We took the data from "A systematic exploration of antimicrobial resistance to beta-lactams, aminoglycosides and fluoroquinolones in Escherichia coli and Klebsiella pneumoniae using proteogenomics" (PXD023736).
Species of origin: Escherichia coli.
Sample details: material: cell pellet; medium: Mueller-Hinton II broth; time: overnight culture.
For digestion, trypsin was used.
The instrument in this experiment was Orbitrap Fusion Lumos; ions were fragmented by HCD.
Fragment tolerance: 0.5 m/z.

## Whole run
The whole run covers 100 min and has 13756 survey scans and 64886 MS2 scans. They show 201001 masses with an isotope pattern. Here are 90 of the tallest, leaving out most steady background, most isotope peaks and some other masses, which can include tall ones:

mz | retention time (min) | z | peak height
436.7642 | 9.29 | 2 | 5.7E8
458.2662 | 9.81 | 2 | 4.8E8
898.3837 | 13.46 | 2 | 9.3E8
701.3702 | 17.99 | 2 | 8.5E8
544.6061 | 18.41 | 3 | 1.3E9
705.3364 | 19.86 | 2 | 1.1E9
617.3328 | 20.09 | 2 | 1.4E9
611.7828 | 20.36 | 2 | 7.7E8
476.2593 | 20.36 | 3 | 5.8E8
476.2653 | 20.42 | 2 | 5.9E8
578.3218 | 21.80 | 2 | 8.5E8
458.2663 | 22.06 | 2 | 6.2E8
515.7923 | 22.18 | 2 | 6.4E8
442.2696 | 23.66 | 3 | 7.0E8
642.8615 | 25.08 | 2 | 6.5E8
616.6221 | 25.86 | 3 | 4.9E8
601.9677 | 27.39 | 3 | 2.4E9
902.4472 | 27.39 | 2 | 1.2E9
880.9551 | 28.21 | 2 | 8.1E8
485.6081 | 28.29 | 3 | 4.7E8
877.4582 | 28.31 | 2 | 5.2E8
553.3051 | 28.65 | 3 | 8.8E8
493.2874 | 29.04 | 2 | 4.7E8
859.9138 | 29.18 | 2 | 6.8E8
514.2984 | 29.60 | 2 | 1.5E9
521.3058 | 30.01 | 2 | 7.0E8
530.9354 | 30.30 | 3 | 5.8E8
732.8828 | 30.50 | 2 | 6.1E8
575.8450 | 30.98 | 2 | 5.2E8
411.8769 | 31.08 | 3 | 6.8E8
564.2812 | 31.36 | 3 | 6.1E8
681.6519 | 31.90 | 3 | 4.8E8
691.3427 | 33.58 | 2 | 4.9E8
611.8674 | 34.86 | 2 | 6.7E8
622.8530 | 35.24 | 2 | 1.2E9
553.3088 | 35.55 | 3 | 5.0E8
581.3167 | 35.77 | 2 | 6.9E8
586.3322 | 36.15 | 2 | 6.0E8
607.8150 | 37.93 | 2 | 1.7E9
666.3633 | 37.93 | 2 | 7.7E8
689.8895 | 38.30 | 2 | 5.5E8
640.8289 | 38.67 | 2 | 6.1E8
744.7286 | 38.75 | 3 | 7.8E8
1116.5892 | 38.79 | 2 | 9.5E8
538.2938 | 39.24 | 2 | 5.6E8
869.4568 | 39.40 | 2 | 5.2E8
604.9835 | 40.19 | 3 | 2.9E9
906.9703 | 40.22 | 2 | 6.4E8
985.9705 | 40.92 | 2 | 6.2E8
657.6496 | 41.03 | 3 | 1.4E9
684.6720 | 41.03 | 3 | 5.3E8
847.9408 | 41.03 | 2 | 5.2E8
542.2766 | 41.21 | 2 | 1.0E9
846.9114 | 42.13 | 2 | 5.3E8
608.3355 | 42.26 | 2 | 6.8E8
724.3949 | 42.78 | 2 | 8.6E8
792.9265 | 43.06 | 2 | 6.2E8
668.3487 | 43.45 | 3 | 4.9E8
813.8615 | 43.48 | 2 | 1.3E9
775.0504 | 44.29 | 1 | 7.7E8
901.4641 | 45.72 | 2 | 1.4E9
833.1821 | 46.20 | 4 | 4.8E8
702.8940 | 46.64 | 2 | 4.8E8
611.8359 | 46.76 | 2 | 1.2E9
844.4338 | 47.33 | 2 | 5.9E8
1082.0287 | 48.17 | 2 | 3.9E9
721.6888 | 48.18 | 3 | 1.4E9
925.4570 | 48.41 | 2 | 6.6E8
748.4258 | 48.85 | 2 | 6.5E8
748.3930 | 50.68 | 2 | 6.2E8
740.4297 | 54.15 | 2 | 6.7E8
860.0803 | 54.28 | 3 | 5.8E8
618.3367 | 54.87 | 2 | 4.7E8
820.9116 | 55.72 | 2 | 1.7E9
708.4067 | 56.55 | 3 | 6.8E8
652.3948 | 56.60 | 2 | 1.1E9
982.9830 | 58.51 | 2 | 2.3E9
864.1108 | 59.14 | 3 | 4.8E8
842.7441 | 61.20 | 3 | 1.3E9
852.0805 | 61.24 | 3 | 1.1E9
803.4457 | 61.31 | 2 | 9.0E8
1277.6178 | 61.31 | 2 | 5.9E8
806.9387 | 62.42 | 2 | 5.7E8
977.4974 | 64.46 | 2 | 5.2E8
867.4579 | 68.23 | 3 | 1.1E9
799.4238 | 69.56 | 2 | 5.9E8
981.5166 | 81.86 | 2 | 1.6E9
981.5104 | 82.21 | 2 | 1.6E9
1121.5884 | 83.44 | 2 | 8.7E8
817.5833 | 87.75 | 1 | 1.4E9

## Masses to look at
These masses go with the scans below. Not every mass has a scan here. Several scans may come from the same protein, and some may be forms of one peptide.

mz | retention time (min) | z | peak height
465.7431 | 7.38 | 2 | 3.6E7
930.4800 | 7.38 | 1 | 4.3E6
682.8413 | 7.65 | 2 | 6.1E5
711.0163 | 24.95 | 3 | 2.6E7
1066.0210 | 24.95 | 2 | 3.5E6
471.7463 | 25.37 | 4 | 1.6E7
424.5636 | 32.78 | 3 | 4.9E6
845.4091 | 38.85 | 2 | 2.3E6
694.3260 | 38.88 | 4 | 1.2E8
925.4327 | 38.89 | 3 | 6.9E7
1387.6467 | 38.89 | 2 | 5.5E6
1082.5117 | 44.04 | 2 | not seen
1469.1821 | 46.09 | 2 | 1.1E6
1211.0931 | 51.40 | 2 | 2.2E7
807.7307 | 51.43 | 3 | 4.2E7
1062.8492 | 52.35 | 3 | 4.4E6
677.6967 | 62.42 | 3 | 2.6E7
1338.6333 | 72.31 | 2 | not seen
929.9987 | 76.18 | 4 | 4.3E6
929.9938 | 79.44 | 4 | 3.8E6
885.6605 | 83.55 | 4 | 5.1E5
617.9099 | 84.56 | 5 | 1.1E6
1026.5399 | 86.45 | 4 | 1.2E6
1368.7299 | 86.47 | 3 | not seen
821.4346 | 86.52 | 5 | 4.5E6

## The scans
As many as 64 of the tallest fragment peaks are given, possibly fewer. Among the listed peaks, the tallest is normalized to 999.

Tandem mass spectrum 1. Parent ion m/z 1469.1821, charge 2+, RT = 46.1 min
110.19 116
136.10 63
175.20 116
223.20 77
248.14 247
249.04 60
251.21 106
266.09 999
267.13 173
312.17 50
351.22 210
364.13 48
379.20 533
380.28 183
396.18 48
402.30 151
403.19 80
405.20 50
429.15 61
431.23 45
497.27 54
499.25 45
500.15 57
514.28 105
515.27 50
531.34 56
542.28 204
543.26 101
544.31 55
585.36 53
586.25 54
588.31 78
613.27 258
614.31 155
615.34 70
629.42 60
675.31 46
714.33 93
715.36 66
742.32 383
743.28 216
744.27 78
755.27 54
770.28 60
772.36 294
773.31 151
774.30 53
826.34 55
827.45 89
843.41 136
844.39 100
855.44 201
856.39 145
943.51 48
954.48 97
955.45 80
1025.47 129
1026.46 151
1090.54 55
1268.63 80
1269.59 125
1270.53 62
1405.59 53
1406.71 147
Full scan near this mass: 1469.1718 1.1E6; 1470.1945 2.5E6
Peptide matches:
1) GAHIYAEIVGYGATSDGADM[Oxidation]VAPSGEGAVR - very high, 99%
Assignments:
110.19 116 Imm-H
136.10 63 Imm-Y
175.20 116 y_1
223.20 77 ?
248.14 247 b_3-H2O
249.04 60 ?
251.21 106 ?
266.09 999 b_3
267.13 173 ?
312.17 50 ?
351.22 210 a_4
364.13 48 ?
379.20 533 b_4
380.28 183 b_4 M+1
396.18 48 ?
402.30 151 y_4
403.19 80 ?
405.20 50 ?
429.15 61 ?
431.23 45 ?
497.27 54 ?
499.25 45 ?
500.15 57 ?
514.28 105 a_5 or y_5-NH3
515.27 50 ?
531.34 56 y_5
542.28 204 b_5
543.26 101 ?
544.31 55 ?
585.36 53 a_6
586.25 54 ?
588.31 78 y_6
613.27 258 b_6
614.31 155 ?
615.34 70 ?
629.42 60 ?
675.31 46 y_7
714.33 93 a_7
715.36 66 ?
742.32 383 b_7
743.28 216 b_7 M+1
744.27 78 ?
755.27 54 y_8-NH3
770.28 60 ?
772.36 294 y_8
773.31 151 y_8 M+1
774.30 53 ?
826.34 55 y_9-NH3
827.45 89 a_8
843.41 136 y_9
844.39 100 ?
855.44 201 b_8
856.39 145 ?
943.51 48 ?
954.48 97 b_9
955.45 80 ?
1025.47 129 ?
1026.46 151 ?
1090.54 55 ?
1268.63 80 b_26++
1269.59 125 ?
1270.53 62 ?
1405.59 53 ?
1406.71 147 ?

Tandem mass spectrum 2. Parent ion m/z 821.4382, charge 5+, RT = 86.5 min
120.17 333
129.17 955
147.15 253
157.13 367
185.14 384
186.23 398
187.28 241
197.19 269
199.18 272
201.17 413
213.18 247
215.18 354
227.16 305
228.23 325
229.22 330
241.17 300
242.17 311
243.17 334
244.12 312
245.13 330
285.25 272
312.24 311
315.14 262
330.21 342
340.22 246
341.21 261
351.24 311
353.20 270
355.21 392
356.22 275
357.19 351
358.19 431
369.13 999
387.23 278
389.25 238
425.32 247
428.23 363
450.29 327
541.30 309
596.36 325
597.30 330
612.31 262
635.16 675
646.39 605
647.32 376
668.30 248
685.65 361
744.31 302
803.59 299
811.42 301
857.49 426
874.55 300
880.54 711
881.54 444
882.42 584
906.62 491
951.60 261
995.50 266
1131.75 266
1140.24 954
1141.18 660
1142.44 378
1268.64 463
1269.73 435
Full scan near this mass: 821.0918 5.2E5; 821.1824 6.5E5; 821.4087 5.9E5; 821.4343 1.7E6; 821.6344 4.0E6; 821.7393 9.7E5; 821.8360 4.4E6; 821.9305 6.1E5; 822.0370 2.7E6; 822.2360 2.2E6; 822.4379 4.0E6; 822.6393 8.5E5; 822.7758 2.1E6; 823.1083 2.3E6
Peptide matches:
1) EEQLDELLNAVDITLKPEQIAELETPYKPHPVVGFK - high, 90%
Assignments:
120.17 333 Imm-F
129.17 955 y_1-H2O
147.15 253 y_1
157.13 367 ?
185.14 384 ?
186.23 398 ?
187.28 241 ?
197.19 269 ?
199.18 272 ?
201.17 413 ?
213.18 247 ?
215.18 354 ?
227.16 305 ?
228.23 325 ?
229.22 330 ?
241.17 300 ?
242.17 311 ?
243.17 334 ?
244.12 312 ?
245.13 330 ?
285.25 272 ?
312.24 311 ?
315.14 262 ?
330.21 342 ?
340.22 246 ?
341.21 261 ?
351.24 311 y_3
353.20 270 ?
355.21 392 ?
356.22 275 ?
357.19 351 ?
358.19 431 ?
369.13 999 ?
387.23 278 b_3
389.25 238 ?
425.32 247 ?
428.23 363 ?
450.29 327 y_4
541.30 309 ?
596.36 325 ?
597.30 330 ?
612.31 262 ?
635.16 675 ?
646.39 605 y_6
647.32 376 ?
668.30 248 ?
685.65 361 ?
744.31 302 b_6
803.59 299 ?
811.42 301 ?
857.49 426 b_7
874.55 300 y_23+++
880.54 711 y_8
881.54 444 y_8 M+1
882.42 584 ?
906.62 491 ?
951.60 261 ?
995.50 266 ?
1131.75 266 ?
1140.24 954 y_20++
1141.18 660 ?
1142.44 378 ?
1268.64 463 y_11
1269.73 435 y_11 M+1

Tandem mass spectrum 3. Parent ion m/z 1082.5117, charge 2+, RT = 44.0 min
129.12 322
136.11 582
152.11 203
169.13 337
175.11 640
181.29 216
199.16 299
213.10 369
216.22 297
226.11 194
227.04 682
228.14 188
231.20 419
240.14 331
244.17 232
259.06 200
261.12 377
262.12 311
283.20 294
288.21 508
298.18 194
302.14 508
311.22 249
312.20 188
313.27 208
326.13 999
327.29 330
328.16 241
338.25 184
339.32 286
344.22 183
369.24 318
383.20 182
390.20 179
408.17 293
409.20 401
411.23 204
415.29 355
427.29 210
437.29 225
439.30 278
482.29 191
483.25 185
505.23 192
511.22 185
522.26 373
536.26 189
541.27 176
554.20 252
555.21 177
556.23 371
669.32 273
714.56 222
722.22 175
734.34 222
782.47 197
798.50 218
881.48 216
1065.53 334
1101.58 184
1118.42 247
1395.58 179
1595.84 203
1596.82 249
Peptide matches:
1) SQPEVLDYLQQENSYGHR at M+1 - low, 45%
2) none of these - low, 55%
Assignments:
129.12 322 ?
136.11 582 Imm-Y
152.11 203 ?
169.13 337 ?
175.11 640 y_1
181.29 216 ?
199.16 299 b_2-NH3
213.10 369 ?
216.22 297 b_2
226.11 194 ?
227.04 682 ?
228.14 188 ?
231.20 419 ?
240.14 331 ?
244.17 232 ?
259.06 200 ?
261.12 377 ?
262.12 311 ?
283.20 294 ?
288.21 508 ?
298.18 194 ?
302.14 508 ?
311.22 249 ?
312.20 188 ?
313.27 208 b_3
326.13 999 ?
327.29 330 ?
328.16 241 ?
338.25 184 ?
339.32 286 ?
344.22 183 ?
369.24 318 y_3
383.20 182 ?
390.20 179 ?
408.17 293 ?
409.20 401 ?
411.23 204 ?
415.29 355 ?
427.29 210 ?
437.29 225 ?
439.30 278 ?
482.29 191 ?
483.25 185 ?
505.23 192 ?
511.22 185 ?
522.26 373 ?
536.26 189 ?
541.27 176 b_5
554.20 252 ?
555.21 177 ?
556.23 371 ?
669.32 273 ?
714.56 222 ?
722.22 175 ?
734.34 222 ?
782.47 197 ?
798.50 218 ?
881.48 216 ?
1065.53 334 ?
1101.58 184 y_9-NH3
1118.42 247 y_9
1395.58 179 ?
1595.84 203 ?
1596.82 249 ?

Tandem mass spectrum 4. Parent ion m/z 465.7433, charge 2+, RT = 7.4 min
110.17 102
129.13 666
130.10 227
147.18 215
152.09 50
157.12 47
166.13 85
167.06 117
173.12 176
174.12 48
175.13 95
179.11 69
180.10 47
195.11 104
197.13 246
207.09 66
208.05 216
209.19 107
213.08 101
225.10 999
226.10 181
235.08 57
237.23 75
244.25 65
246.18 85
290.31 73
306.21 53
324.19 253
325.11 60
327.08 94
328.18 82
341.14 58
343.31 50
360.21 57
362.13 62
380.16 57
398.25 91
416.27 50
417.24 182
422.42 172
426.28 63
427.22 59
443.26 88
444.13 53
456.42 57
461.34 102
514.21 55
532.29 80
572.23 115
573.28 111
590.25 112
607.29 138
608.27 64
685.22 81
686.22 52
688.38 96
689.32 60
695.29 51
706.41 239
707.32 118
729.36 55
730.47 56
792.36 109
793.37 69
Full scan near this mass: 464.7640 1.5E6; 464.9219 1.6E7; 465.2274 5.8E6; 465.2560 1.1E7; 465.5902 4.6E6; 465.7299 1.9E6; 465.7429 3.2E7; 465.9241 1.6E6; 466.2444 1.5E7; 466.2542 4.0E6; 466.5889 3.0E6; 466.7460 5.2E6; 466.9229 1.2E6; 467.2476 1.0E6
Peptide matches:
1) SHVW[Trp->Kynurenin]GNVK - high, 90%
Assignments:
110.17 102 Imm-H
129.13 666 y_1-H2O
130.10 227 ?
147.18 215 y_1
152.09 50 ?
157.12 47 ?
166.13 85 ?
167.06 117 ?
173.12 176 ?
174.12 48 ?
175.13 95 ?
179.11 69 ?
180.10 47 ?
195.11 104 ?
197.13 246 a_2
207.09 66 b_2-H2O
208.05 216 ?
209.19 107 ?
213.08 101 ?
225.10 999 b_2
226.10 181 ?
235.08 57 ?
237.23 75 ?
244.25 65 ?
246.18 85 y_2
290.31 73 ?
306.21 53 b_3-H2O
324.19 253 b_3
325.11 60 ?
327.08 94 ?
328.18 82 ?
341.14 58 ?
343.31 50 ?
360.21 57 y_3
362.13 62 ?
380.16 57 ?
398.25 91 ?
416.27 50 ?
417.24 182 y_4
422.42 172 y_7++
426.28 63 ?
427.22 59 ?
443.26 88 ?
444.13 53 ?
456.42 57 ?
461.34 102 ?
514.21 55 b_4
532.29 80 ?
572.23 115 ?
573.28 111 ?
590.25 112 ?
607.29 138 y_5
608.27 64 y_5 M+1
685.22 81 b_6
686.22 52 ?
688.38 96 ?
689.32 60 ?
695.29 51 ?
706.41 239 y_6
707.32 118 y_6 M+1
729.36 55 ?
730.47 56 ?
792.36 109 ?
793.37 69 ?

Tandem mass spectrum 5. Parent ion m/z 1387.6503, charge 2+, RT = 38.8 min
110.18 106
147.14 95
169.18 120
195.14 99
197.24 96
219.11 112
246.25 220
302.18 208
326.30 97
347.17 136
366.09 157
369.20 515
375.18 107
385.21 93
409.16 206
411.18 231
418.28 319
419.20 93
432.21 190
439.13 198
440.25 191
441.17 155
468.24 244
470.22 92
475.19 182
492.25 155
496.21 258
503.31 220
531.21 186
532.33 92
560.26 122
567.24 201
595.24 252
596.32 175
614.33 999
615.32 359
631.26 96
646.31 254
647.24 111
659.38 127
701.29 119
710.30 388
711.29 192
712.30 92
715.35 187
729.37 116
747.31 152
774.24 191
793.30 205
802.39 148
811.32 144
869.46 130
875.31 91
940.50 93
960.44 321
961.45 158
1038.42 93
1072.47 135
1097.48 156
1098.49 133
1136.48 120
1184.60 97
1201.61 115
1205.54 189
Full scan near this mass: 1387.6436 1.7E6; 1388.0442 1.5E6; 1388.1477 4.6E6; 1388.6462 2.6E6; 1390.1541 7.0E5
Peptide matches:
1) M[Oxidation]AM[Oxidation]HGVDTPIDYLNSHGTSTPVGDVK - high, 90%
Assignments:
110.18 106 Imm-H
147.14 95 y_1
169.18 120 ?
195.14 99 ?
197.24 96 ?
219.11 112 b_2
246.25 220 y_2
302.18 208 ?
326.30 97 ?
347.17 136 ?
366.09 157 b_3
369.20 515 ?
375.18 107 ?
385.21 93 ?
409.16 206 ?
411.18 231 ?
418.28 319 y_4
419.20 93 y_4 M+1
432.21 190 ?
439.13 198 ?
440.25 191 ?
441.17 155 ?
468.24 244 ?
470.22 92 ?
475.19 182 a_4
492.25 155 ?
496.21 258 ?
503.31 220 ?
531.21 186 ?
532.33 92 ?
560.26 122 b_5
567.24 201 ?
595.24 252 ?
596.32 175 ?
614.33 999 y_6
615.32 359 y_6 M+1
631.26 96 a_6
646.31 254 ?
647.24 111 ?
659.38 127 b_6
701.29 119 ?
710.30 388 ?
711.29 192 ?
712.30 92 ?
715.35 187 y_7
729.37 116 ?
747.31 152 ?
774.24 191 b_7
793.30 205 ?
802.39 148 y_8
811.32 144 ?
869.46 130 ?
875.31 91 b_8
940.50 93 ?
960.44 321 y_10
961.45 158 y_10 M+1
1038.42 93 ?
1072.47 135 ?
1097.48 156 y_11
1098.49 133 y_11 M+1
1136.48 120 ?
1184.60 97 y_12
1201.61 115 ?
1205.54 189 ?

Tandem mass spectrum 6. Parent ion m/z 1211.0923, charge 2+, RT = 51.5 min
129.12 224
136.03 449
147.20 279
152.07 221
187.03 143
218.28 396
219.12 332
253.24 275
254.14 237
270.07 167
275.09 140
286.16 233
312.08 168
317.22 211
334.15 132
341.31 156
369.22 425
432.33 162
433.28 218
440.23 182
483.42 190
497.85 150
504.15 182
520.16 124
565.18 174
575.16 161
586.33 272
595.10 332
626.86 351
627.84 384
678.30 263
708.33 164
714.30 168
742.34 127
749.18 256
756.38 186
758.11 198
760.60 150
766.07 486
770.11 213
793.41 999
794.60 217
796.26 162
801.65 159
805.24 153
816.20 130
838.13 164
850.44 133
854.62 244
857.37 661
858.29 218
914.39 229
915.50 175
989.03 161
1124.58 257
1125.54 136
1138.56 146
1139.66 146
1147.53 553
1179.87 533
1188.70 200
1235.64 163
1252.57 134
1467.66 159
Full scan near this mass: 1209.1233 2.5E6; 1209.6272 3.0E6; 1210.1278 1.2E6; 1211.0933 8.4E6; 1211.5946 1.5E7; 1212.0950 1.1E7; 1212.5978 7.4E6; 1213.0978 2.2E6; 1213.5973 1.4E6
Peptide matches:
1) RPDLM[Oxidation]IDGPLQYDAAVM[Oxidation]ADVAK - very high, 99%
Assignments:
129.12 224 a_1 or y_1-H2O
136.03 449 Imm-Y
147.20 279 y_1
152.07 221 ?
187.03 143 ?
218.28 396 y_2
219.12 332 ?
253.24 275 ?
254.14 237 b_2
270.07 167 ?
275.09 140 ?
286.16 233 ?
312.08 168 ?
317.22 211 y_3
334.15 132 ?
341.31 156 a_3
369.22 425 b_3
432.33 162 y_4
433.28 218 ?
440.23 182 ?
483.42 190 ?
497.85 150 ?
504.15 182 ?
520.16 124 ?
565.18 174 ?
575.16 161 ?
586.33 272 ?
595.10 332 ?
626.86 351 b_11++
627.84 384 ?
678.30 263 ?
708.33 164 b_12++
714.30 168 a_6
742.34 127 b_6
749.18 256 ?
756.38 186 ?
758.11 198 ?
760.60 150 ?
766.07 486 b_13++
770.11 213 ?
793.41 999 ?
794.60 217 ?
796.26 162 ?
801.65 159 ?
805.24 153 ?
816.20 130 ?
838.13 164 ?
850.44 133 ?
854.62 244 ?
857.37 661 b_7
858.29 218 b_7 M+1
914.39 229 b_8
915.50 175 ?
989.03 161 ?
1124.58 257 b_10
1125.54 136 b_10 M+1
1138.56 146 ?
1139.66 146 ?
1147.53 553 ?
1179.87 533 ?
1188.70 200 ?
1235.64 163 b_11-NH3
1252.57 134 b_11
1467.66 159 ?

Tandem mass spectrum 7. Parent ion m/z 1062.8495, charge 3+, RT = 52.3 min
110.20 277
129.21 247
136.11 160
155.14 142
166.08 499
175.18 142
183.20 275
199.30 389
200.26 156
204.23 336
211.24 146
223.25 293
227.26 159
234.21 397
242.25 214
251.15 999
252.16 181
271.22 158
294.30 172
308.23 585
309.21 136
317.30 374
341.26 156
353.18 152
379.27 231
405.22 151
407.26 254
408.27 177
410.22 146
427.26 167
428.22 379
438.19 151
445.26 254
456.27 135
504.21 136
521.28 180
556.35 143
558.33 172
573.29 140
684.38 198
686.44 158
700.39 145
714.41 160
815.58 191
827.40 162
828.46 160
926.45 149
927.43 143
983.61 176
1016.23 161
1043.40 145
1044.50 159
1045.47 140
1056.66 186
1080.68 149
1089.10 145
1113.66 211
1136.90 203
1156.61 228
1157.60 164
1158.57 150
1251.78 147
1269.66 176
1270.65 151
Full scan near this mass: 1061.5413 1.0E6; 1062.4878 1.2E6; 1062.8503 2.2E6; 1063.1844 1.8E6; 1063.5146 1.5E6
Peptide matches:
1) IHGVNYSISSAC[Carbamidomethyl]ATSAHC[Carbamidomethyl]IGN[Deamidated]AVEQIQLGK - very low, 30%
2) IHGVNYSISSAC[Carbamidomethyl]ATSAHC[Carbamidomethyl]IGNAVEQIQLGK at M+1 - very low, 10%
3) none of these - low, 60%
Assignments for the first candidate:
110.20 277 Imm-H
129.21 247 ?
136.11 160 Imm-Y
155.14 142 ?
166.08 499 ?
175.18 142 ?
183.20 275 ?
199.30 389 ?
200.26 156 ?
204.23 336 y_2
211.24 146 ?
223.25 293 a_2 or y_4++
227.26 159 ?
234.21 397 ?
242.25 214 ?
251.15 999 b_2
252.16 181 ?
271.22 158 ?
294.30 172 ?
308.23 585 b_3
309.21 136 ?
317.30 374 y_3
341.26 156 ?
353.18 152 ?
379.27 231 a_4
405.22 151 ?
407.26 254 b_4
408.27 177 ?
410.22 146 ?
427.26 167 y_4-H2O
428.22 379 ?
438.19 151 ?
445.26 254 y_4
456.27 135 ?
504.21 136 ?
521.28 180 b_5
556.35 143 ?
558.33 172 y_5
573.29 140 ?
684.38 198 b_6
686.44 158 y_6
700.39 145 ?
714.41 160 ?
815.58 191 y_7
827.40 162 ?
828.46 160 ?
926.45 149 ?
927.43 143 ?
983.61 176 ?
1016.23 161 ?
1043.40 145 ?
1044.50 159 ?
1045.47 140 ?
1056.66 186 ?
1080.68 149 ?
1089.10 145 ?
1113.66 211 ?
1136.90 203 b_22++
1156.61 228 ?
1157.60 164 y_11
1158.57 150 y_11 M+1
1251.78 147 ?
1269.66 176 ?
1270.65 151 ?

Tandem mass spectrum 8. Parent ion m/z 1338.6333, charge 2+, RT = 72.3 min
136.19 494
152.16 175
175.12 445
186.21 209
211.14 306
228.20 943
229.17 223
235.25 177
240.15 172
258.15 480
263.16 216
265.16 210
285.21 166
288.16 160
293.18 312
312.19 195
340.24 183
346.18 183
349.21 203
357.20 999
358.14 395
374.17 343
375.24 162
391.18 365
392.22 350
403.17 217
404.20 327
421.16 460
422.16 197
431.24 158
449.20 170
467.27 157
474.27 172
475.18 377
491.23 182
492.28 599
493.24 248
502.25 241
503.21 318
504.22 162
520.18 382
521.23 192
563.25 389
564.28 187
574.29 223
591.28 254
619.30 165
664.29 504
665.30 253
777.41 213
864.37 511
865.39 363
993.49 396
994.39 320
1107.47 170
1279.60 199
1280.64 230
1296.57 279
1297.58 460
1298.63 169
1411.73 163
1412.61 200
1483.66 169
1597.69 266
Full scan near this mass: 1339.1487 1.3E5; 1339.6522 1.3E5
Peptide matches:
1) VQEYVANYINADW[Trp->Kynurenin]IESLTATSER - high, 85%
2) none of these - very low, 15%
Assignments:
136.19 494 Imm-Y
152.16 175 ?
175.12 445 y_1
186.21 209 ?
211.14 306 b_2-NH3
228.20 943 b_2
229.17 223 ?
235.25 177 ?
240.15 172 ?
258.15 480 ?
263.16 216 ?
265.16 210 ?
285.21 166 ?
288.16 160 ?
293.18 312 ?
312.19 195 ?
340.24 183 b_3-NH3
346.18 183 ?
349.21 203 ?
357.20 999 b_3
358.14 395 ?
374.17 343 y_3-NH3
375.24 162 ?
391.18 365 y_3
392.22 350 ?
403.17 217 ?
404.20 327 ?
421.16 460 ?
422.16 197 ?
431.24 158 ?
449.20 170 ?
467.27 157 ?
474.27 172 y_4-H2O
475.18 377 y_4-NH3
491.23 182 ?
492.28 599 y_4
493.24 248 y_4 M+1
502.25 241 b_4-H2O
503.21 318 b_4-NH3
504.22 162 ?
520.18 382 b_4
521.23 192 ?
563.25 389 y_5
564.28 187 y_5 M+1
574.29 223 ?
591.28 254 a_5
619.30 165 b_5
664.29 504 y_6
665.30 253 y_6 M+1
777.41 213 y_7
864.37 511 y_8
865.39 363 y_8 M+1
993.49 396 y_9
994.39 320 y_9 M+1
1107.47 170 ?
1279.60 199 y_11-NH3
1280.64 230 ?
1296.57 279 y_11
1297.58 460 ?
1298.63 169 ?
1411.73 163 y_12
1412.61 200 ?
1483.66 169 ?
1597.69 266 ?

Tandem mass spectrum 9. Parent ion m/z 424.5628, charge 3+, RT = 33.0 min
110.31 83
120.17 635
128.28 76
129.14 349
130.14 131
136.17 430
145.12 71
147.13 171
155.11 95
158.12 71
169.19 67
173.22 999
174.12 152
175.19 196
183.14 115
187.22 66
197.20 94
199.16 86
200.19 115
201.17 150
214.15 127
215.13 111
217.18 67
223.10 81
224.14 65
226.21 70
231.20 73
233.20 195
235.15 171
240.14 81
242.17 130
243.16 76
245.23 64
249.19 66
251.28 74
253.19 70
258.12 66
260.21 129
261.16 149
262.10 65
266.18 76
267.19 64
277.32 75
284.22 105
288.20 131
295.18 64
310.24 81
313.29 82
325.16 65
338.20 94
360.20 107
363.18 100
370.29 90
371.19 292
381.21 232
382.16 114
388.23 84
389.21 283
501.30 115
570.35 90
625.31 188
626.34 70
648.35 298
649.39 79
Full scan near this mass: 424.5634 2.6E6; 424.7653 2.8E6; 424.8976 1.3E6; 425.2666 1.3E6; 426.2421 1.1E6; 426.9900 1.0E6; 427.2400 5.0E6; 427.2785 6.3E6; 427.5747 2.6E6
Peptide matches:
1) IEQLYPFPHK - high, 85%
2) LFTADVAHELR - very low, 10%
Assignments for the first candidate:
110.31 83 ?
120.17 635 Imm-F
128.28 76 ?
129.14 349 y_1-H2O
130.14 131 ?
136.17 430 Imm-Y
145.12 71 ?
147.13 171 y_1
155.11 95 ?
158.12 71 ?
169.19 67 ?
173.22 999 ?
174.12 152 ?
175.19 196 ?
183.14 115 ?
187.22 66 ?
197.20 94 ?
199.16 86 ?
200.19 115 ?
201.17 150 ?
214.15 127 ?
215.13 111 ?
217.18 67 ?
223.10 81 ?
224.14 65 ?
226.21 70 ?
231.20 73 ?
233.20 195 ?
235.15 171 ?
240.14 81 ?
242.17 130 ?
243.16 76 ?
245.23 64 ?
249.19 66 ?
251.28 74 ?
253.19 70 ?
258.12 66 ?
260.21 129 ?
261.16 149 ?
262.10 65 ?
266.18 76 y_2-H2O
267.19 64 ?
277.32 75 ?
284.22 105 y_2
288.20 131 ?
295.18 64 ?
310.24 81 ?
313.29 82 y_5++
325.16 65 ?
338.20 94 ?
360.20 107 ?
363.18 100 y_3-H2O
370.29 90 ?
371.19 292 b_3
381.21 232 y_3
382.16 114 ?
388.23 84 ?
389.21 283 ?
501.30 115 ?
570.35 90 ?
625.31 188 y_5
626.34 70 y_5 M+1
648.35 298 ?
649.39 79 ?

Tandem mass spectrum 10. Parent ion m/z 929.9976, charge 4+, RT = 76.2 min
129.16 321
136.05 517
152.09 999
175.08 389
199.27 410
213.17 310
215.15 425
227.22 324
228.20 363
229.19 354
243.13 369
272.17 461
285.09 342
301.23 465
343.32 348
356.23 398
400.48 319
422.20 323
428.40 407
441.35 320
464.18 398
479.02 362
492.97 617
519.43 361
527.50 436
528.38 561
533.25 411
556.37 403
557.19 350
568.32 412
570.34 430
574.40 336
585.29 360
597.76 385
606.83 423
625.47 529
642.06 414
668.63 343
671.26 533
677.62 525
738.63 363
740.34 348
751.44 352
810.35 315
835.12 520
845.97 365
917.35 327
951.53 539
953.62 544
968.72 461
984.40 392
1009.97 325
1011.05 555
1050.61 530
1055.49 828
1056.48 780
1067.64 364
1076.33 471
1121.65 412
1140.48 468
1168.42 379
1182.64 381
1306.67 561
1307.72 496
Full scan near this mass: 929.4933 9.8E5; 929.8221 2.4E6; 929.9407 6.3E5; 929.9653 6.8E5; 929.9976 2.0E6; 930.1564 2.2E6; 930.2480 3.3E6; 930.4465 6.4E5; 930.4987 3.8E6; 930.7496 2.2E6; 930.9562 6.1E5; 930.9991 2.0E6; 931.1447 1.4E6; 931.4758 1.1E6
Peptide matches:
1) DRNTAIGAGAGALGGAVLTDGSTLGTLGGAAVGGVIGHQVGK - high, 90%
Assignments:
129.16 321 ?
136.05 517 ?
152.09 999 ?
175.08 389 ?
199.27 410 ?
213.17 310 ?
215.15 425 ?
227.22 324 ?
228.20 363 ?
229.19 354 ?
243.13 369 ?
272.17 461 b_2
285.09 342 ?
301.23 465 ?
343.32 348 ?
356.23 398 ?
400.48 319 ?
422.20 323 ?
428.40 407 ?
441.35 320 ?
464.18 398 ?
479.02 362 ?
492.97 617 b_11++
519.43 361 ?
527.50 436 ?
528.38 561 b_12++
533.25 411 ?
556.37 403 ?
557.19 350 ?
568.32 412 y_5
570.34 430 ?
574.40 336 ?
585.29 360 ?
597.76 385 ?
606.83 423 ?
625.47 529 y_6 or y_14++
642.06 414 b_15++
668.63 343 ?
671.26 533 b_6
677.62 525 ?
738.63 363 ?
740.34 348 ?
751.44 352 ?
810.35 315 ?
835.12 520 ?
845.97 365 ?
917.35 327 ?
951.53 539 y_10
953.62 544 ?
968.72 461 y_22++
984.40 392 b_11
1009.97 325 ?
1011.05 555 ?
1050.61 530 y_11
1055.49 828 b_12
1056.48 780 ?
1067.64 364 ?
1076.33 471 ?
1121.65 412 y_12
1140.48 468 ?
1168.42 379 ?
1182.64 381 y_26++
1306.67 561 y_15
1307.72 496 y_15 M+1

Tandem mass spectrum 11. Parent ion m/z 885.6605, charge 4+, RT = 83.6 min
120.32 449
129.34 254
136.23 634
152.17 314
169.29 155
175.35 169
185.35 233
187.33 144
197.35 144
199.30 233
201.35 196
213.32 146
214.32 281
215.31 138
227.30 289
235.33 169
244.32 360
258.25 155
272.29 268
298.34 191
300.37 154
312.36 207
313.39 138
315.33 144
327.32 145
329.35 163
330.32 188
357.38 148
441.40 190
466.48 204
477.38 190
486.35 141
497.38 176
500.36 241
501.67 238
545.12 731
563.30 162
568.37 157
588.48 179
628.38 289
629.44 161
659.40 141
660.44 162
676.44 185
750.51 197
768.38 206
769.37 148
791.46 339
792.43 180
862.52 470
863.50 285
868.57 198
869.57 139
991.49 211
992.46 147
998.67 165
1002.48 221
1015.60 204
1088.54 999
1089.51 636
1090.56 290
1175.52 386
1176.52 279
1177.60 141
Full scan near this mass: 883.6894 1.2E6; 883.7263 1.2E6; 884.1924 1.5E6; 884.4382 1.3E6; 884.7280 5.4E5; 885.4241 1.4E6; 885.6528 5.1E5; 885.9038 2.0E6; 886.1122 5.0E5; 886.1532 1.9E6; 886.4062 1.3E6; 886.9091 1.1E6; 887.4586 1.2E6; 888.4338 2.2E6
Peptide matches:
1) FM[Oxidation]SDASIYAFLSM[Oxidation]EQAIADAGLSPEAYQNNPR - high, 90%
Assignments:
120.32 449 Imm-F
129.34 254 ?
136.23 634 Imm-Y
152.17 314 ?
169.29 155 ?
175.35 169 ?
185.35 233 ?
187.33 144 ?
197.35 144 ?
199.30 233 ?
201.35 196 ?
213.32 146 ?
214.32 281 ?
215.31 138 ?
227.30 289 ?
235.33 169 ?
244.32 360 ?
258.25 155 ?
272.29 268 y_2
298.34 191 ?
300.37 154 ?
312.36 207 ?
313.39 138 ?
315.33 144 ?
327.32 145 ?
329.35 163 ?
330.32 188 ?
357.38 148 ?
441.40 190 ?
466.48 204 ?
477.38 190 ?
486.35 141 ?
497.38 176 ?
500.36 241 y_4
501.67 238 ?
545.12 731 y_9++
563.30 162 ?
568.37 157 b_5
588.48 179 y_10++
628.38 289 y_5
629.44 161 ?
659.40 141 ?
660.44 162 ?
676.44 185 ?
750.51 197 ?
768.38 206 b_7
769.37 148 ?
791.46 339 y_6
792.43 180 y_6 M+1
862.52 470 y_7
863.50 285 y_7 M+1
868.57 198 ?
869.57 139 ?
991.49 211 y_8
992.46 147 y_8 M+1
998.67 165 ?
1002.48 221 b_9
1015.60 204 ?
1088.54 999 y_9
1089.51 636 y_9 M+1
1090.56 290 ?
1175.52 386 y_10
1176.52 279 y_10 M+1
1177.60 141 ?

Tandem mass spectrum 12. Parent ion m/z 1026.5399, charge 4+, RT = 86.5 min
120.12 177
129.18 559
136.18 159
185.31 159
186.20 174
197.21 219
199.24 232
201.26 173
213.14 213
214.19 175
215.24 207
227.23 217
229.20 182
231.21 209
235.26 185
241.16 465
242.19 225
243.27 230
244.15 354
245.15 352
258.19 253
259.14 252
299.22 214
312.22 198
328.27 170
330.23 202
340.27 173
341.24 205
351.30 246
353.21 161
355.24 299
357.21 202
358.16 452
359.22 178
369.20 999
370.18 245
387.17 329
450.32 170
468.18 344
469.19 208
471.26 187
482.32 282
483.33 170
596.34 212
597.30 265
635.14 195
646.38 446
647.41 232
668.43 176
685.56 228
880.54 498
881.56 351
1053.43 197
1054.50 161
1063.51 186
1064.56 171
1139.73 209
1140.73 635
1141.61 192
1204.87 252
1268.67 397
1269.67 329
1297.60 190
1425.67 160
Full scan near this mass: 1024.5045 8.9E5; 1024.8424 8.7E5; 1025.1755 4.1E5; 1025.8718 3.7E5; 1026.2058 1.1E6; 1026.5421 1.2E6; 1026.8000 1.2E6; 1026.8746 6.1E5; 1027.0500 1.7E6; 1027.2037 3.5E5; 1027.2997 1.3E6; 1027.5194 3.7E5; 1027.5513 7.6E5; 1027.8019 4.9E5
The same neutral mass as scan 2, in a different charge state and at about the same time. Recurring here: that scan's b_3, y_3, y_4, y_6, y_8 and y_11.
Peptide matches:
1) EEQLDELLNAVDITLKPEQIAELETPYKPHPVVGFK - high, 90%
Assignments:
120.12 177 Imm-F
129.18 559 y_1-H2O
136.18 159 Imm-Y
185.31 159 ?
186.20 174 ?
197.21 219 ?
199.24 232 ?
201.26 173 ?
213.14 213 ?
214.19 175 ?
215.24 207 ?
227.23 217 ?
229.20 182 ?
231.21 209 a_2
235.26 185 ?
241.16 465 b_2-H2O
242.19 225 ?
243.27 230 ?
244.15 354 ?
245.15 352 ?
258.19 253 ?
259.14 252 ?
299.22 214 ?
312.22 198 ?
328.27 170 ?
330.23 202 ?
340.27 173 ?
341.24 205 ?
351.30 246 y_3
353.21 161 ?
355.24 299 ?
357.21 202 ?
358.16 452 ?
359.22 178 ?
369.20 999 b_3-H2O
370.18 245 ?
387.17 329 b_3
450.32 170 y_4
468.18 344 ?
469.19 208 ?
471.26 187 ?
482.32 282 b_4-H2O
483.33 170 ?
596.34 212 ?
597.30 265 b_5-H2O
635.14 195 y_11++
646.38 446 y_6
647.41 232 y_6 M+1
668.43 176 ?
685.56 228 ?
880.54 498 y_8
881.56 351 y_8 M+1
1053.43 197 ?
1054.50 161 ?
1063.51 186 ?
1064.56 171 ?
1139.73 209 ?
1140.73 635 ?
1141.61 192 ?
1204.87 252 ?
1268.67 397 y_11
1269.67 329 y_11 M+1
1297.60 190 ?
1425.67 160 y_25++

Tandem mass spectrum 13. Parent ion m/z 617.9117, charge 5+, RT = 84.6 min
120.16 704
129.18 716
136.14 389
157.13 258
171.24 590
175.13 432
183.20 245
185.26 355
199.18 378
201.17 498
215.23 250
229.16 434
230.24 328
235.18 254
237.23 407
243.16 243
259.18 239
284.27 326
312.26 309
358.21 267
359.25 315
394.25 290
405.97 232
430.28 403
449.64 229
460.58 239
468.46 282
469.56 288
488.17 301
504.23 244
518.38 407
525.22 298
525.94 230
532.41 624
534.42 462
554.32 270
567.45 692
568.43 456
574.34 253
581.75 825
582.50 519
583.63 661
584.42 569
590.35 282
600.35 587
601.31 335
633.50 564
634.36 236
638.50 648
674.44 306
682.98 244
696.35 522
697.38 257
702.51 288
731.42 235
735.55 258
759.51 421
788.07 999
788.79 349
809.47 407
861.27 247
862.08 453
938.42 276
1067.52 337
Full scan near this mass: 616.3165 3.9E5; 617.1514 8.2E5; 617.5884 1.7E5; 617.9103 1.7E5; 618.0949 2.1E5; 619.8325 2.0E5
Peptide matches:
1) TYDAHRDGFVIAGGGGM[Oxidation]VVVEELEHALAR - very high, 99%
Assignments:
120.16 704 Imm-F
129.18 716 ?
136.14 389 Imm-Y
157.13 258 y_1-H2O
171.24 590 ?
175.13 432 y_1
183.20 245 ?
185.26 355 ?
199.18 378 ?
201.17 498 ?
215.23 250 ?
229.16 434 ?
230.24 328 ?
235.18 254 ?
237.23 407 ?
243.16 243 ?
259.18 239 ?
284.27 326 ?
312.26 309 ?
358.21 267 ?
359.25 315 y_3
394.25 290 ?
405.97 232 ?
430.28 403 y_4
449.64 229 ?
460.58 239 ?
468.46 282 ?
469.56 288 ?
488.17 301 ?
504.23 244 ?
518.38 407 ?
525.22 298 ?
525.94 230 ?
532.41 624 b_9++
534.42 462 y_9++
554.32 270 ?
567.45 692 y_5
568.43 456 ?
574.34 253 ?
581.75 825 b_10++
582.50 519 ?
583.63 661 ?
584.42 569 ?
590.35 282 ?
600.35 587 ?
601.31 335 ?
633.50 564 y_11++
634.36 236 ?
638.50 648 b_11++
674.44 306 ?
682.98 244 y_12++
696.35 522 y_6
697.38 257 y_6 M+1
702.51 288 b_13++
731.42 235 ?
735.55 258 ?
759.51 421 b_15++
788.07 999 b_16++
788.79 349 ?
809.47 407 y_7
861.27 247 ?
862.08 453 ?
938.42 276 y_8
1067.52 337 y_9

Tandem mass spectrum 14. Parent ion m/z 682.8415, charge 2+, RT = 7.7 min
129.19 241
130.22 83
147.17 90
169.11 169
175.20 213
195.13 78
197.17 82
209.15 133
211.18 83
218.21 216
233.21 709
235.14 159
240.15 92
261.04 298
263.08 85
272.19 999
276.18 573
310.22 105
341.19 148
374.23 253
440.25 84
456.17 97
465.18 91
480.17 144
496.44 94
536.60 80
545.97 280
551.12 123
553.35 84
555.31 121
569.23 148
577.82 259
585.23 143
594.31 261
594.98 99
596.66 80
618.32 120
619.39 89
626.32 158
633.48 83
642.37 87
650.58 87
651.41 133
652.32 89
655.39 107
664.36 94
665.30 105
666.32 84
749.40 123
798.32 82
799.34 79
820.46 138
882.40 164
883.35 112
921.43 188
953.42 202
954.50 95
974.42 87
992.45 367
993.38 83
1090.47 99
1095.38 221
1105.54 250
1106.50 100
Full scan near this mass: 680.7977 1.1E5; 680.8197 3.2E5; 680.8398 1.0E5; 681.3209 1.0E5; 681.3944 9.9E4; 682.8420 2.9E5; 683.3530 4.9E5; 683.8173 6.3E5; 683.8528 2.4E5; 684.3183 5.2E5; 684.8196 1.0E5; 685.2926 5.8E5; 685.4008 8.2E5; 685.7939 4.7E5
Peptide matches:
1) IPHAM[Oxidation]TLHGDTR - very high, 99%
Assignments:
129.19 241 ?
130.22 83 ?
147.17 90 ?
169.11 169 ?
175.20 213 y_1
195.13 78 ?
197.17 82 ?
209.15 133 ?
211.18 83 b_2
218.21 216 ?
233.21 709 ?
235.14 159 ?
240.15 92 ?
261.04 298 ?
263.08 85 ?
272.19 999 ?
276.18 573 y_2
310.22 105 ?
341.19 148 ?
374.23 253 y_3-NH3
440.25 84 ?
456.17 97 ?
465.18 91 ?
480.17 144 ?
496.44 94 ?
536.60 80 ?
545.97 280 ?
551.12 123 ?
553.35 84 ?
555.31 121 ?
569.23 148 ?
577.82 259 y_10++
585.23 143 y_5
594.31 261 ?
594.98 99 ?
596.66 80 ?
618.32 120 ?
619.39 89 ?
626.32 158 y_11++
633.48 83 ?
642.37 87 ?
650.58 87 ?
651.41 133 ?
652.32 89 ?
655.39 107 ?
664.36 94 ?
665.30 105 ?
666.32 84 ?
749.40 123 ?
798.32 82 ?
799.34 79 ?
820.46 138 ?
882.40 164 ?
883.35 112 ?
921.43 188 ?
953.42 202 ?
954.50 95 ?
974.42 87 b_9
992.45 367 ?
993.38 83 ?
1090.47 99 ?
1095.38 221 ?
1105.54 250 ?
1106.50 100 ?

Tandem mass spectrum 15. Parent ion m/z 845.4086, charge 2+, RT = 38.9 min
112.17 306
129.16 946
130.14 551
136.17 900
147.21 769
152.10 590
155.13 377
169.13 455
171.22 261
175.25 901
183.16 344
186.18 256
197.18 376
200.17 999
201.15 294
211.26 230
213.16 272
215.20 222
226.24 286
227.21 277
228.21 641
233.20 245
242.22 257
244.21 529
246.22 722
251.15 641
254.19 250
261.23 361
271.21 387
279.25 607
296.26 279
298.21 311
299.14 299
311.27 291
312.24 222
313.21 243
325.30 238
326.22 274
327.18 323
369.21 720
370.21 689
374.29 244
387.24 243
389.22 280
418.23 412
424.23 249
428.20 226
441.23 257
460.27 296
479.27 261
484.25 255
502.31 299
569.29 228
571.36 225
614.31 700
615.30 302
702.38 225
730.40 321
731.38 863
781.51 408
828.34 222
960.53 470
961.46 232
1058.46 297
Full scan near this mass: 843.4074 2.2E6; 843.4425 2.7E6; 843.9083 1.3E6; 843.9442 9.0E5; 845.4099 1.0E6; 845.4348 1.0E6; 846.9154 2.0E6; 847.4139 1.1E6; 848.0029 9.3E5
Against scan 5, this peptide measures about 1084.48 Da lighter. Shared peaks include scan 5's y_1, y_2, y_4, y_6 and y_10.
Peptide matches:
1) DYLNSHGTSTPVGDVK - high, 90%
Assignments:
112.17 306 ?
129.16 946 y_1-H2O
130.14 551 ?
136.17 900 Imm-Y
147.21 769 y_1
152.10 590 ?
155.13 377 ?
169.13 455 ?
171.22 261 ?
175.25 901 ?
183.16 344 ?
186.18 256 ?
197.18 376 ?
200.17 999 ?
201.15 294 ?
211.26 230 ?
213.16 272 ?
215.20 222 ?
226.24 286 ?
227.21 277 ?
228.21 641 y_2-H2O
233.20 245 ?
242.22 257 ?
244.21 529 ?
246.22 722 y_2
251.15 641 a_2
254.19 250 ?
261.23 361 ?
271.21 387 ?
279.25 607 b_2
296.26 279 ?
298.21 311 ?
299.14 299 ?
311.27 291 ?
312.24 222 ?
313.21 243 ?
325.30 238 ?
326.22 274 ?
327.18 323 ?
369.21 720 ?
370.21 689 ?
374.29 244 b_3-H2O
387.24 243 ?
389.22 280 ?
418.23 412 y_4
424.23 249 ?
428.20 226 ?
441.23 257 ?
460.27 296 ?
479.27 261 ?
484.25 255 ?
502.31 299 ?
569.29 228 ?
571.36 225 ?
614.31 700 y_6
615.30 302 y_6 M+1
702.38 225 a_6
730.40 321 b_6
731.38 863 ?
781.51 408 ?
828.34 222 ?
960.53 470 y_10
961.46 232 y_10 M+1
1058.46 297 b_10-H2O

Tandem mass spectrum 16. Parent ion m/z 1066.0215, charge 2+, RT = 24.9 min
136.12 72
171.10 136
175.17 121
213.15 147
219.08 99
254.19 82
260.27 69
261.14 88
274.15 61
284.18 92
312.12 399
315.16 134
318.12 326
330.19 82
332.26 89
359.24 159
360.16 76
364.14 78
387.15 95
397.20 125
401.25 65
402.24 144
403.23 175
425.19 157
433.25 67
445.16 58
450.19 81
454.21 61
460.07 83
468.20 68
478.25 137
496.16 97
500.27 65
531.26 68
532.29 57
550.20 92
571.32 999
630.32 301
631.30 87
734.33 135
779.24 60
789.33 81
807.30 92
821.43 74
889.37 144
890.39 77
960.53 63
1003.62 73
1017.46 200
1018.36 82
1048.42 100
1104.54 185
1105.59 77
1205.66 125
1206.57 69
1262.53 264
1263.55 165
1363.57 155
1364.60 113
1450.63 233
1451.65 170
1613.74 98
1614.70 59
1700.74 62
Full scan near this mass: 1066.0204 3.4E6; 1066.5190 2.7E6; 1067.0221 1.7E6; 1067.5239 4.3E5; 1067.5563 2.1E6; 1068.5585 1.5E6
Peptide matches:
1) VAM[Oxidation]LSYSTGTSGAGSDVEKVR - very high, 99%
Assignments:
136.12 72 Imm-Y
171.10 136 b_2
175.17 121 y_1
213.15 147 ?
219.08 99 ?
254.19 82 ?
260.27 69 ?
261.14 88 ?
274.15 61 y_2
284.18 92 ?
312.12 399 ?
315.16 134 ?
318.12 326 b_3
330.19 82 ?
332.26 89 ?
359.24 159 ?
360.16 76 ?
364.14 78 ?
387.15 95 ?
397.20 125 ?
401.25 65 ?
402.24 144 y_3
403.23 175 a_4
425.19 157 ?
433.25 67 ?
445.16 58 ?
450.19 81 ?
454.21 61 ?
460.07 83 ?
468.20 68 ?
478.25 137 ?
496.16 97 ?
500.27 65 b_5-H2O
531.26 68 y_4
532.29 57 ?
550.20 92 ?
571.32 999 ?
630.32 301 y_5
631.30 87 y_5 M+1
734.33 135 ?
779.24 60 ?
789.33 81 ?
807.30 92 y_16++
821.43 74 ?
889.37 144 y_8
890.39 77 y_8 M+1
960.53 63 y_9
1003.62 73 ?
1017.46 200 y_10
1018.36 82 y_10 M+1
1048.42 100 ?
1104.54 185 y_11
1105.59 77 y_11 M+1
1205.66 125 y_12
1206.57 69 y_12 M+1
1262.53 264 y_13
1263.55 165 y_13 M+1
1363.57 155 y_14
1364.60 113 y_14 M+1
1450.63 233 y_15
1451.65 170 y_15 M+1
1613.74 98 y_16
1614.70 59 y_16 M+1
1700.74 62 y_17

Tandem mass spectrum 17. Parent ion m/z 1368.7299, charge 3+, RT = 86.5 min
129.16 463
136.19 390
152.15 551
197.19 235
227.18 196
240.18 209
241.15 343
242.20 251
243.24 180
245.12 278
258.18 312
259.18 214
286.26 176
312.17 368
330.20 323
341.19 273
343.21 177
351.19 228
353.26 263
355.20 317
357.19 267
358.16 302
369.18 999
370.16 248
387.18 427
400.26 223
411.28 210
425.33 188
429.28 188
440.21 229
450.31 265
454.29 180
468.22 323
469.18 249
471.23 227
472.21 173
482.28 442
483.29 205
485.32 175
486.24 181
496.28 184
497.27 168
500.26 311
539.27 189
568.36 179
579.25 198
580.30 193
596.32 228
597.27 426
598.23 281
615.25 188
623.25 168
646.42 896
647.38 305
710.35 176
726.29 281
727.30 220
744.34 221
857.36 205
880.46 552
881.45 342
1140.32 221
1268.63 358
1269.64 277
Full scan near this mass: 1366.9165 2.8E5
Peptide matches:
1) EEQLDELLNAVDITLKPEQIAELETPYKPHPVVGFK at M+1 - high, 85%
2) none of these - very low, 15%
Assignments:
129.16 463 y_1-H2O
136.19 390 Imm-Y
152.15 551 ?
197.19 235 ?
227.18 196 ?
240.18 209 ?
241.15 343 ?
242.20 251 ?
243.24 180 ?
245.12 278 ?
258.18 312 ?
259.18 214 ?
286.26 176 ?
312.17 368 ?
330.20 323 ?
341.19 273 ?
343.21 177 ?
351.19 228 y_3
353.26 263 ?
355.20 317 ?
357.19 267 ?
358.16 302 ?
369.18 999 b_3-H2O
370.16 248 ?
387.18 427 b_3
400.26 223 ?
411.28 210 ?
425.33 188 ?
429.28 188 ?
440.21 229 ?
450.31 265 y_4
454.29 180 ?
468.22 323 ?
469.18 249 ?
471.23 227 ?
472.21 173 ?
482.28 442 b_4-H2O
483.29 205 ?
485.32 175 ?
486.24 181 ?
496.28 184 ?
497.27 168 ?
500.26 311 b_4
539.27 189 ?
568.36 179 ?
579.25 198 ?
580.30 193 ?
596.32 228 ?
597.27 426 b_5-H2O
598.23 281 ?
615.25 188 b_5
623.25 168 ?
646.42 896 y_6
647.38 305 y_6 M+1
710.35 176 ?
726.29 281 b_6-H2O
727.30 220 ?
744.34 221 b_6
857.36 205 b_7
880.46 552 y_8
881.45 342 y_8 M+1
1140.32 221 y_20++
1268.63 358 y_11
1269.64 277 y_11 M+1

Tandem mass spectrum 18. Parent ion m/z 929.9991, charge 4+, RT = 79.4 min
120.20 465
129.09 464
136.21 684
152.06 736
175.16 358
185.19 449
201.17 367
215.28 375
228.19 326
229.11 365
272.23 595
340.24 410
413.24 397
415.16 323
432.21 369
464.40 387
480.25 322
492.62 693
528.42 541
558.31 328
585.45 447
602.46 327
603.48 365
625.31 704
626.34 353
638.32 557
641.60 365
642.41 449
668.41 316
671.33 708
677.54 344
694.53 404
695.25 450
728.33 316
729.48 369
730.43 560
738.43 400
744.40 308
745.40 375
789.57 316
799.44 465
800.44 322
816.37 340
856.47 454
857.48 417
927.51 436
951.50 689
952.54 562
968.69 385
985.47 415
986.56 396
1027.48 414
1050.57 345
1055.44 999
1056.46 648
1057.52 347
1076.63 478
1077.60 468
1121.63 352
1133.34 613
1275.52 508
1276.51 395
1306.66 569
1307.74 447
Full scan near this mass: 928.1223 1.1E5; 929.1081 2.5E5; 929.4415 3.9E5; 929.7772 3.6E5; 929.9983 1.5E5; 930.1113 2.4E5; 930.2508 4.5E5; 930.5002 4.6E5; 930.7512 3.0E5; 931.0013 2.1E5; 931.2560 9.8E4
The same precursor as scan 10, but 3 min later. Recurring here: scan 10's b_6, b_12, b_12++, y_10, y_11, y_12, y_15 and y_22++.
Peptide matches:
1) DRNTAIGAGAGALGGAVLTDGSTLGTLGGAAVGGVIGHQVGK - high, 90%
Assignments:
120.20 465 ?
129.09 464 y_1-H2O
136.21 684 ?
152.06 736 ?
175.16 358 ?
185.19 449 ?
201.17 367 ?
215.28 375 ?
228.19 326 ?
229.11 365 ?
272.23 595 ?
340.24 410 ?
413.24 397 y_4-H2O
415.16 323 ?
432.21 369 ?
464.40 387 b_10++
480.25 322 ?
492.62 693 ?
528.42 541 b_12++
558.31 328 b_5
585.45 447 ?
602.46 327 ?
603.48 365 ?
625.31 704 y_6
626.34 353 y_6 M+1
638.32 557 ?
641.60 365 ?
642.41 449 ?
668.41 316 ?
671.33 708 b_6
677.54 344 b_16++
694.53 404 ?
695.25 450 ?
728.33 316 b_7
729.48 369 ?
730.43 560 ?
738.43 400 y_7
744.40 308 ?
745.40 375 ?
789.57 316 ?
799.44 465 b_8
800.44 322 ?
816.37 340 ?
856.47 454 b_9
857.48 417 ?
927.51 436 b_10
951.50 689 y_10
952.54 562 ?
968.69 385 y_22++
985.47 415 ?
986.56 396 ?
1027.48 414 ?
1050.57 345 y_11
1055.44 999 b_12
1056.46 648 b_12 M+1
1057.52 347 ?
1076.63 478 y_24++
1077.60 468 ?
1121.63 352 y_12
1133.34 613 y_25++
1275.52 508 y_29++
1276.51 395 ?
1306.66 569 y_15
1307.74 447 y_15 M+1

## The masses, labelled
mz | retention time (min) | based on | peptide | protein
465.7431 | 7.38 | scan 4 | SHVW[Trp->Kynurenin]GNVK | fabB
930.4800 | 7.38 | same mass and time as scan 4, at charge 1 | SHVW[Trp->Kynurenin]GNVK | fabB
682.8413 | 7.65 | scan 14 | IPHAM[Oxidation]TLHGDTR | ptrB
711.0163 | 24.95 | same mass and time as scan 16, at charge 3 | VAM[Oxidation]LSYSTGTSGAGSDVEKVR | pta
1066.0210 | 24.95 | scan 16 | VAM[Oxidation]LSYSTGTSGAGSDVEKVR | pta
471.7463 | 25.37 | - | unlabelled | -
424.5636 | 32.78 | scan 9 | IEQLYPFPHK | sucA
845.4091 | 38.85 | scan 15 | DYLNSHGTSTPVGDVK | fabB
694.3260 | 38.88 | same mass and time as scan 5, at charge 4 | M[Oxidation]AM[Oxidation]HGVDTPIDYLNSHGTSTPVGDVK | fabB
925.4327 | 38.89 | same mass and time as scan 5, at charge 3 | M[Oxidation]AM[Oxidation]HGVDTPIDYLNSHGTSTPVGDVK | fabB
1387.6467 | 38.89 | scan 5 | M[Oxidation]AM[Oxidation]HGVDTPIDYLNSHGTSTPVGDVK | fabB
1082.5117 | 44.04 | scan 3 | SQPEVLDYLQQENSYGHR at M+1 (only a guess) | ptrB, if the peptide is right
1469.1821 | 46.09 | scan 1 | GAHIYAEIVGYGATSDGADM[Oxidation]VAPSGEGAVR | fabB
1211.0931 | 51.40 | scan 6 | RPDLM[Oxidation]IDGPLQYDAAVM[Oxidation]ADVAK | pta
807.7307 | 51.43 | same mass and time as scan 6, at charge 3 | RPDLM[Oxidation]IDGPLQYDAAVM[Oxidation]ADVAK | pta
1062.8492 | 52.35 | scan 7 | IHGVNYSISSAC[Carbamidomethyl]ATSAHC[Carbamidomethyl]IGN[Deamidated]AVEQIQLGK (only a guess) | fabB, if the peptide is right
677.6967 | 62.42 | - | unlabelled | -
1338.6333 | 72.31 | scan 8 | VQEYVANYINADW[Trp->Kynurenin]IESLTATSER | pta
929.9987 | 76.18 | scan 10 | DRNTAIGAGAGALGGAVLTDGSTLGTLGGAAVGGVIGHQVGK | -
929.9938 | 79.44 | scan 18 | DRNTAIGAGAGALGGAVLTDGSTLGTLGGAAVGGVIGHQVGK | -
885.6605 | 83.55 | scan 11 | FM[Oxidation]SDASIYAFLSM[Oxidation]EQAIADAGLSPEAYQNNPR | fabB
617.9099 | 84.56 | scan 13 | TYDAHRDGFVIAGGGGM[Oxidation]VVVEELEHALAR | fabB
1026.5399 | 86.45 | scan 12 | EEQLDELLNAVDITLKPEQIAELETPYKPHPVVGFK | yajO
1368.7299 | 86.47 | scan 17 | EEQLDELLNAVDITLKPEQIAELETPYKPHPVVGFK at M+1 | yajO
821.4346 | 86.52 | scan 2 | EEQLDELLNAVDITLKPEQIAELETPYKPHPVVGFK | yajO

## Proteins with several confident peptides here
- Scans 1, 4, 5, 11, 13 and 15: 6 peptides of 3-oxoacyl-[acyl-carrier-protein] synthase 1 (fabB, P0A953). These scans cover residues 46-53, 67-98, 221-279 and 283-308 of its 406 residues. Scan 7 may belong here too.
- Scans 6, 8 and 16: 3 peptides of Phosphate acetyltransferase (pta, P0A9M8). These scans cover residues 361-383, 586-606 and 616-637 of its 714 residues.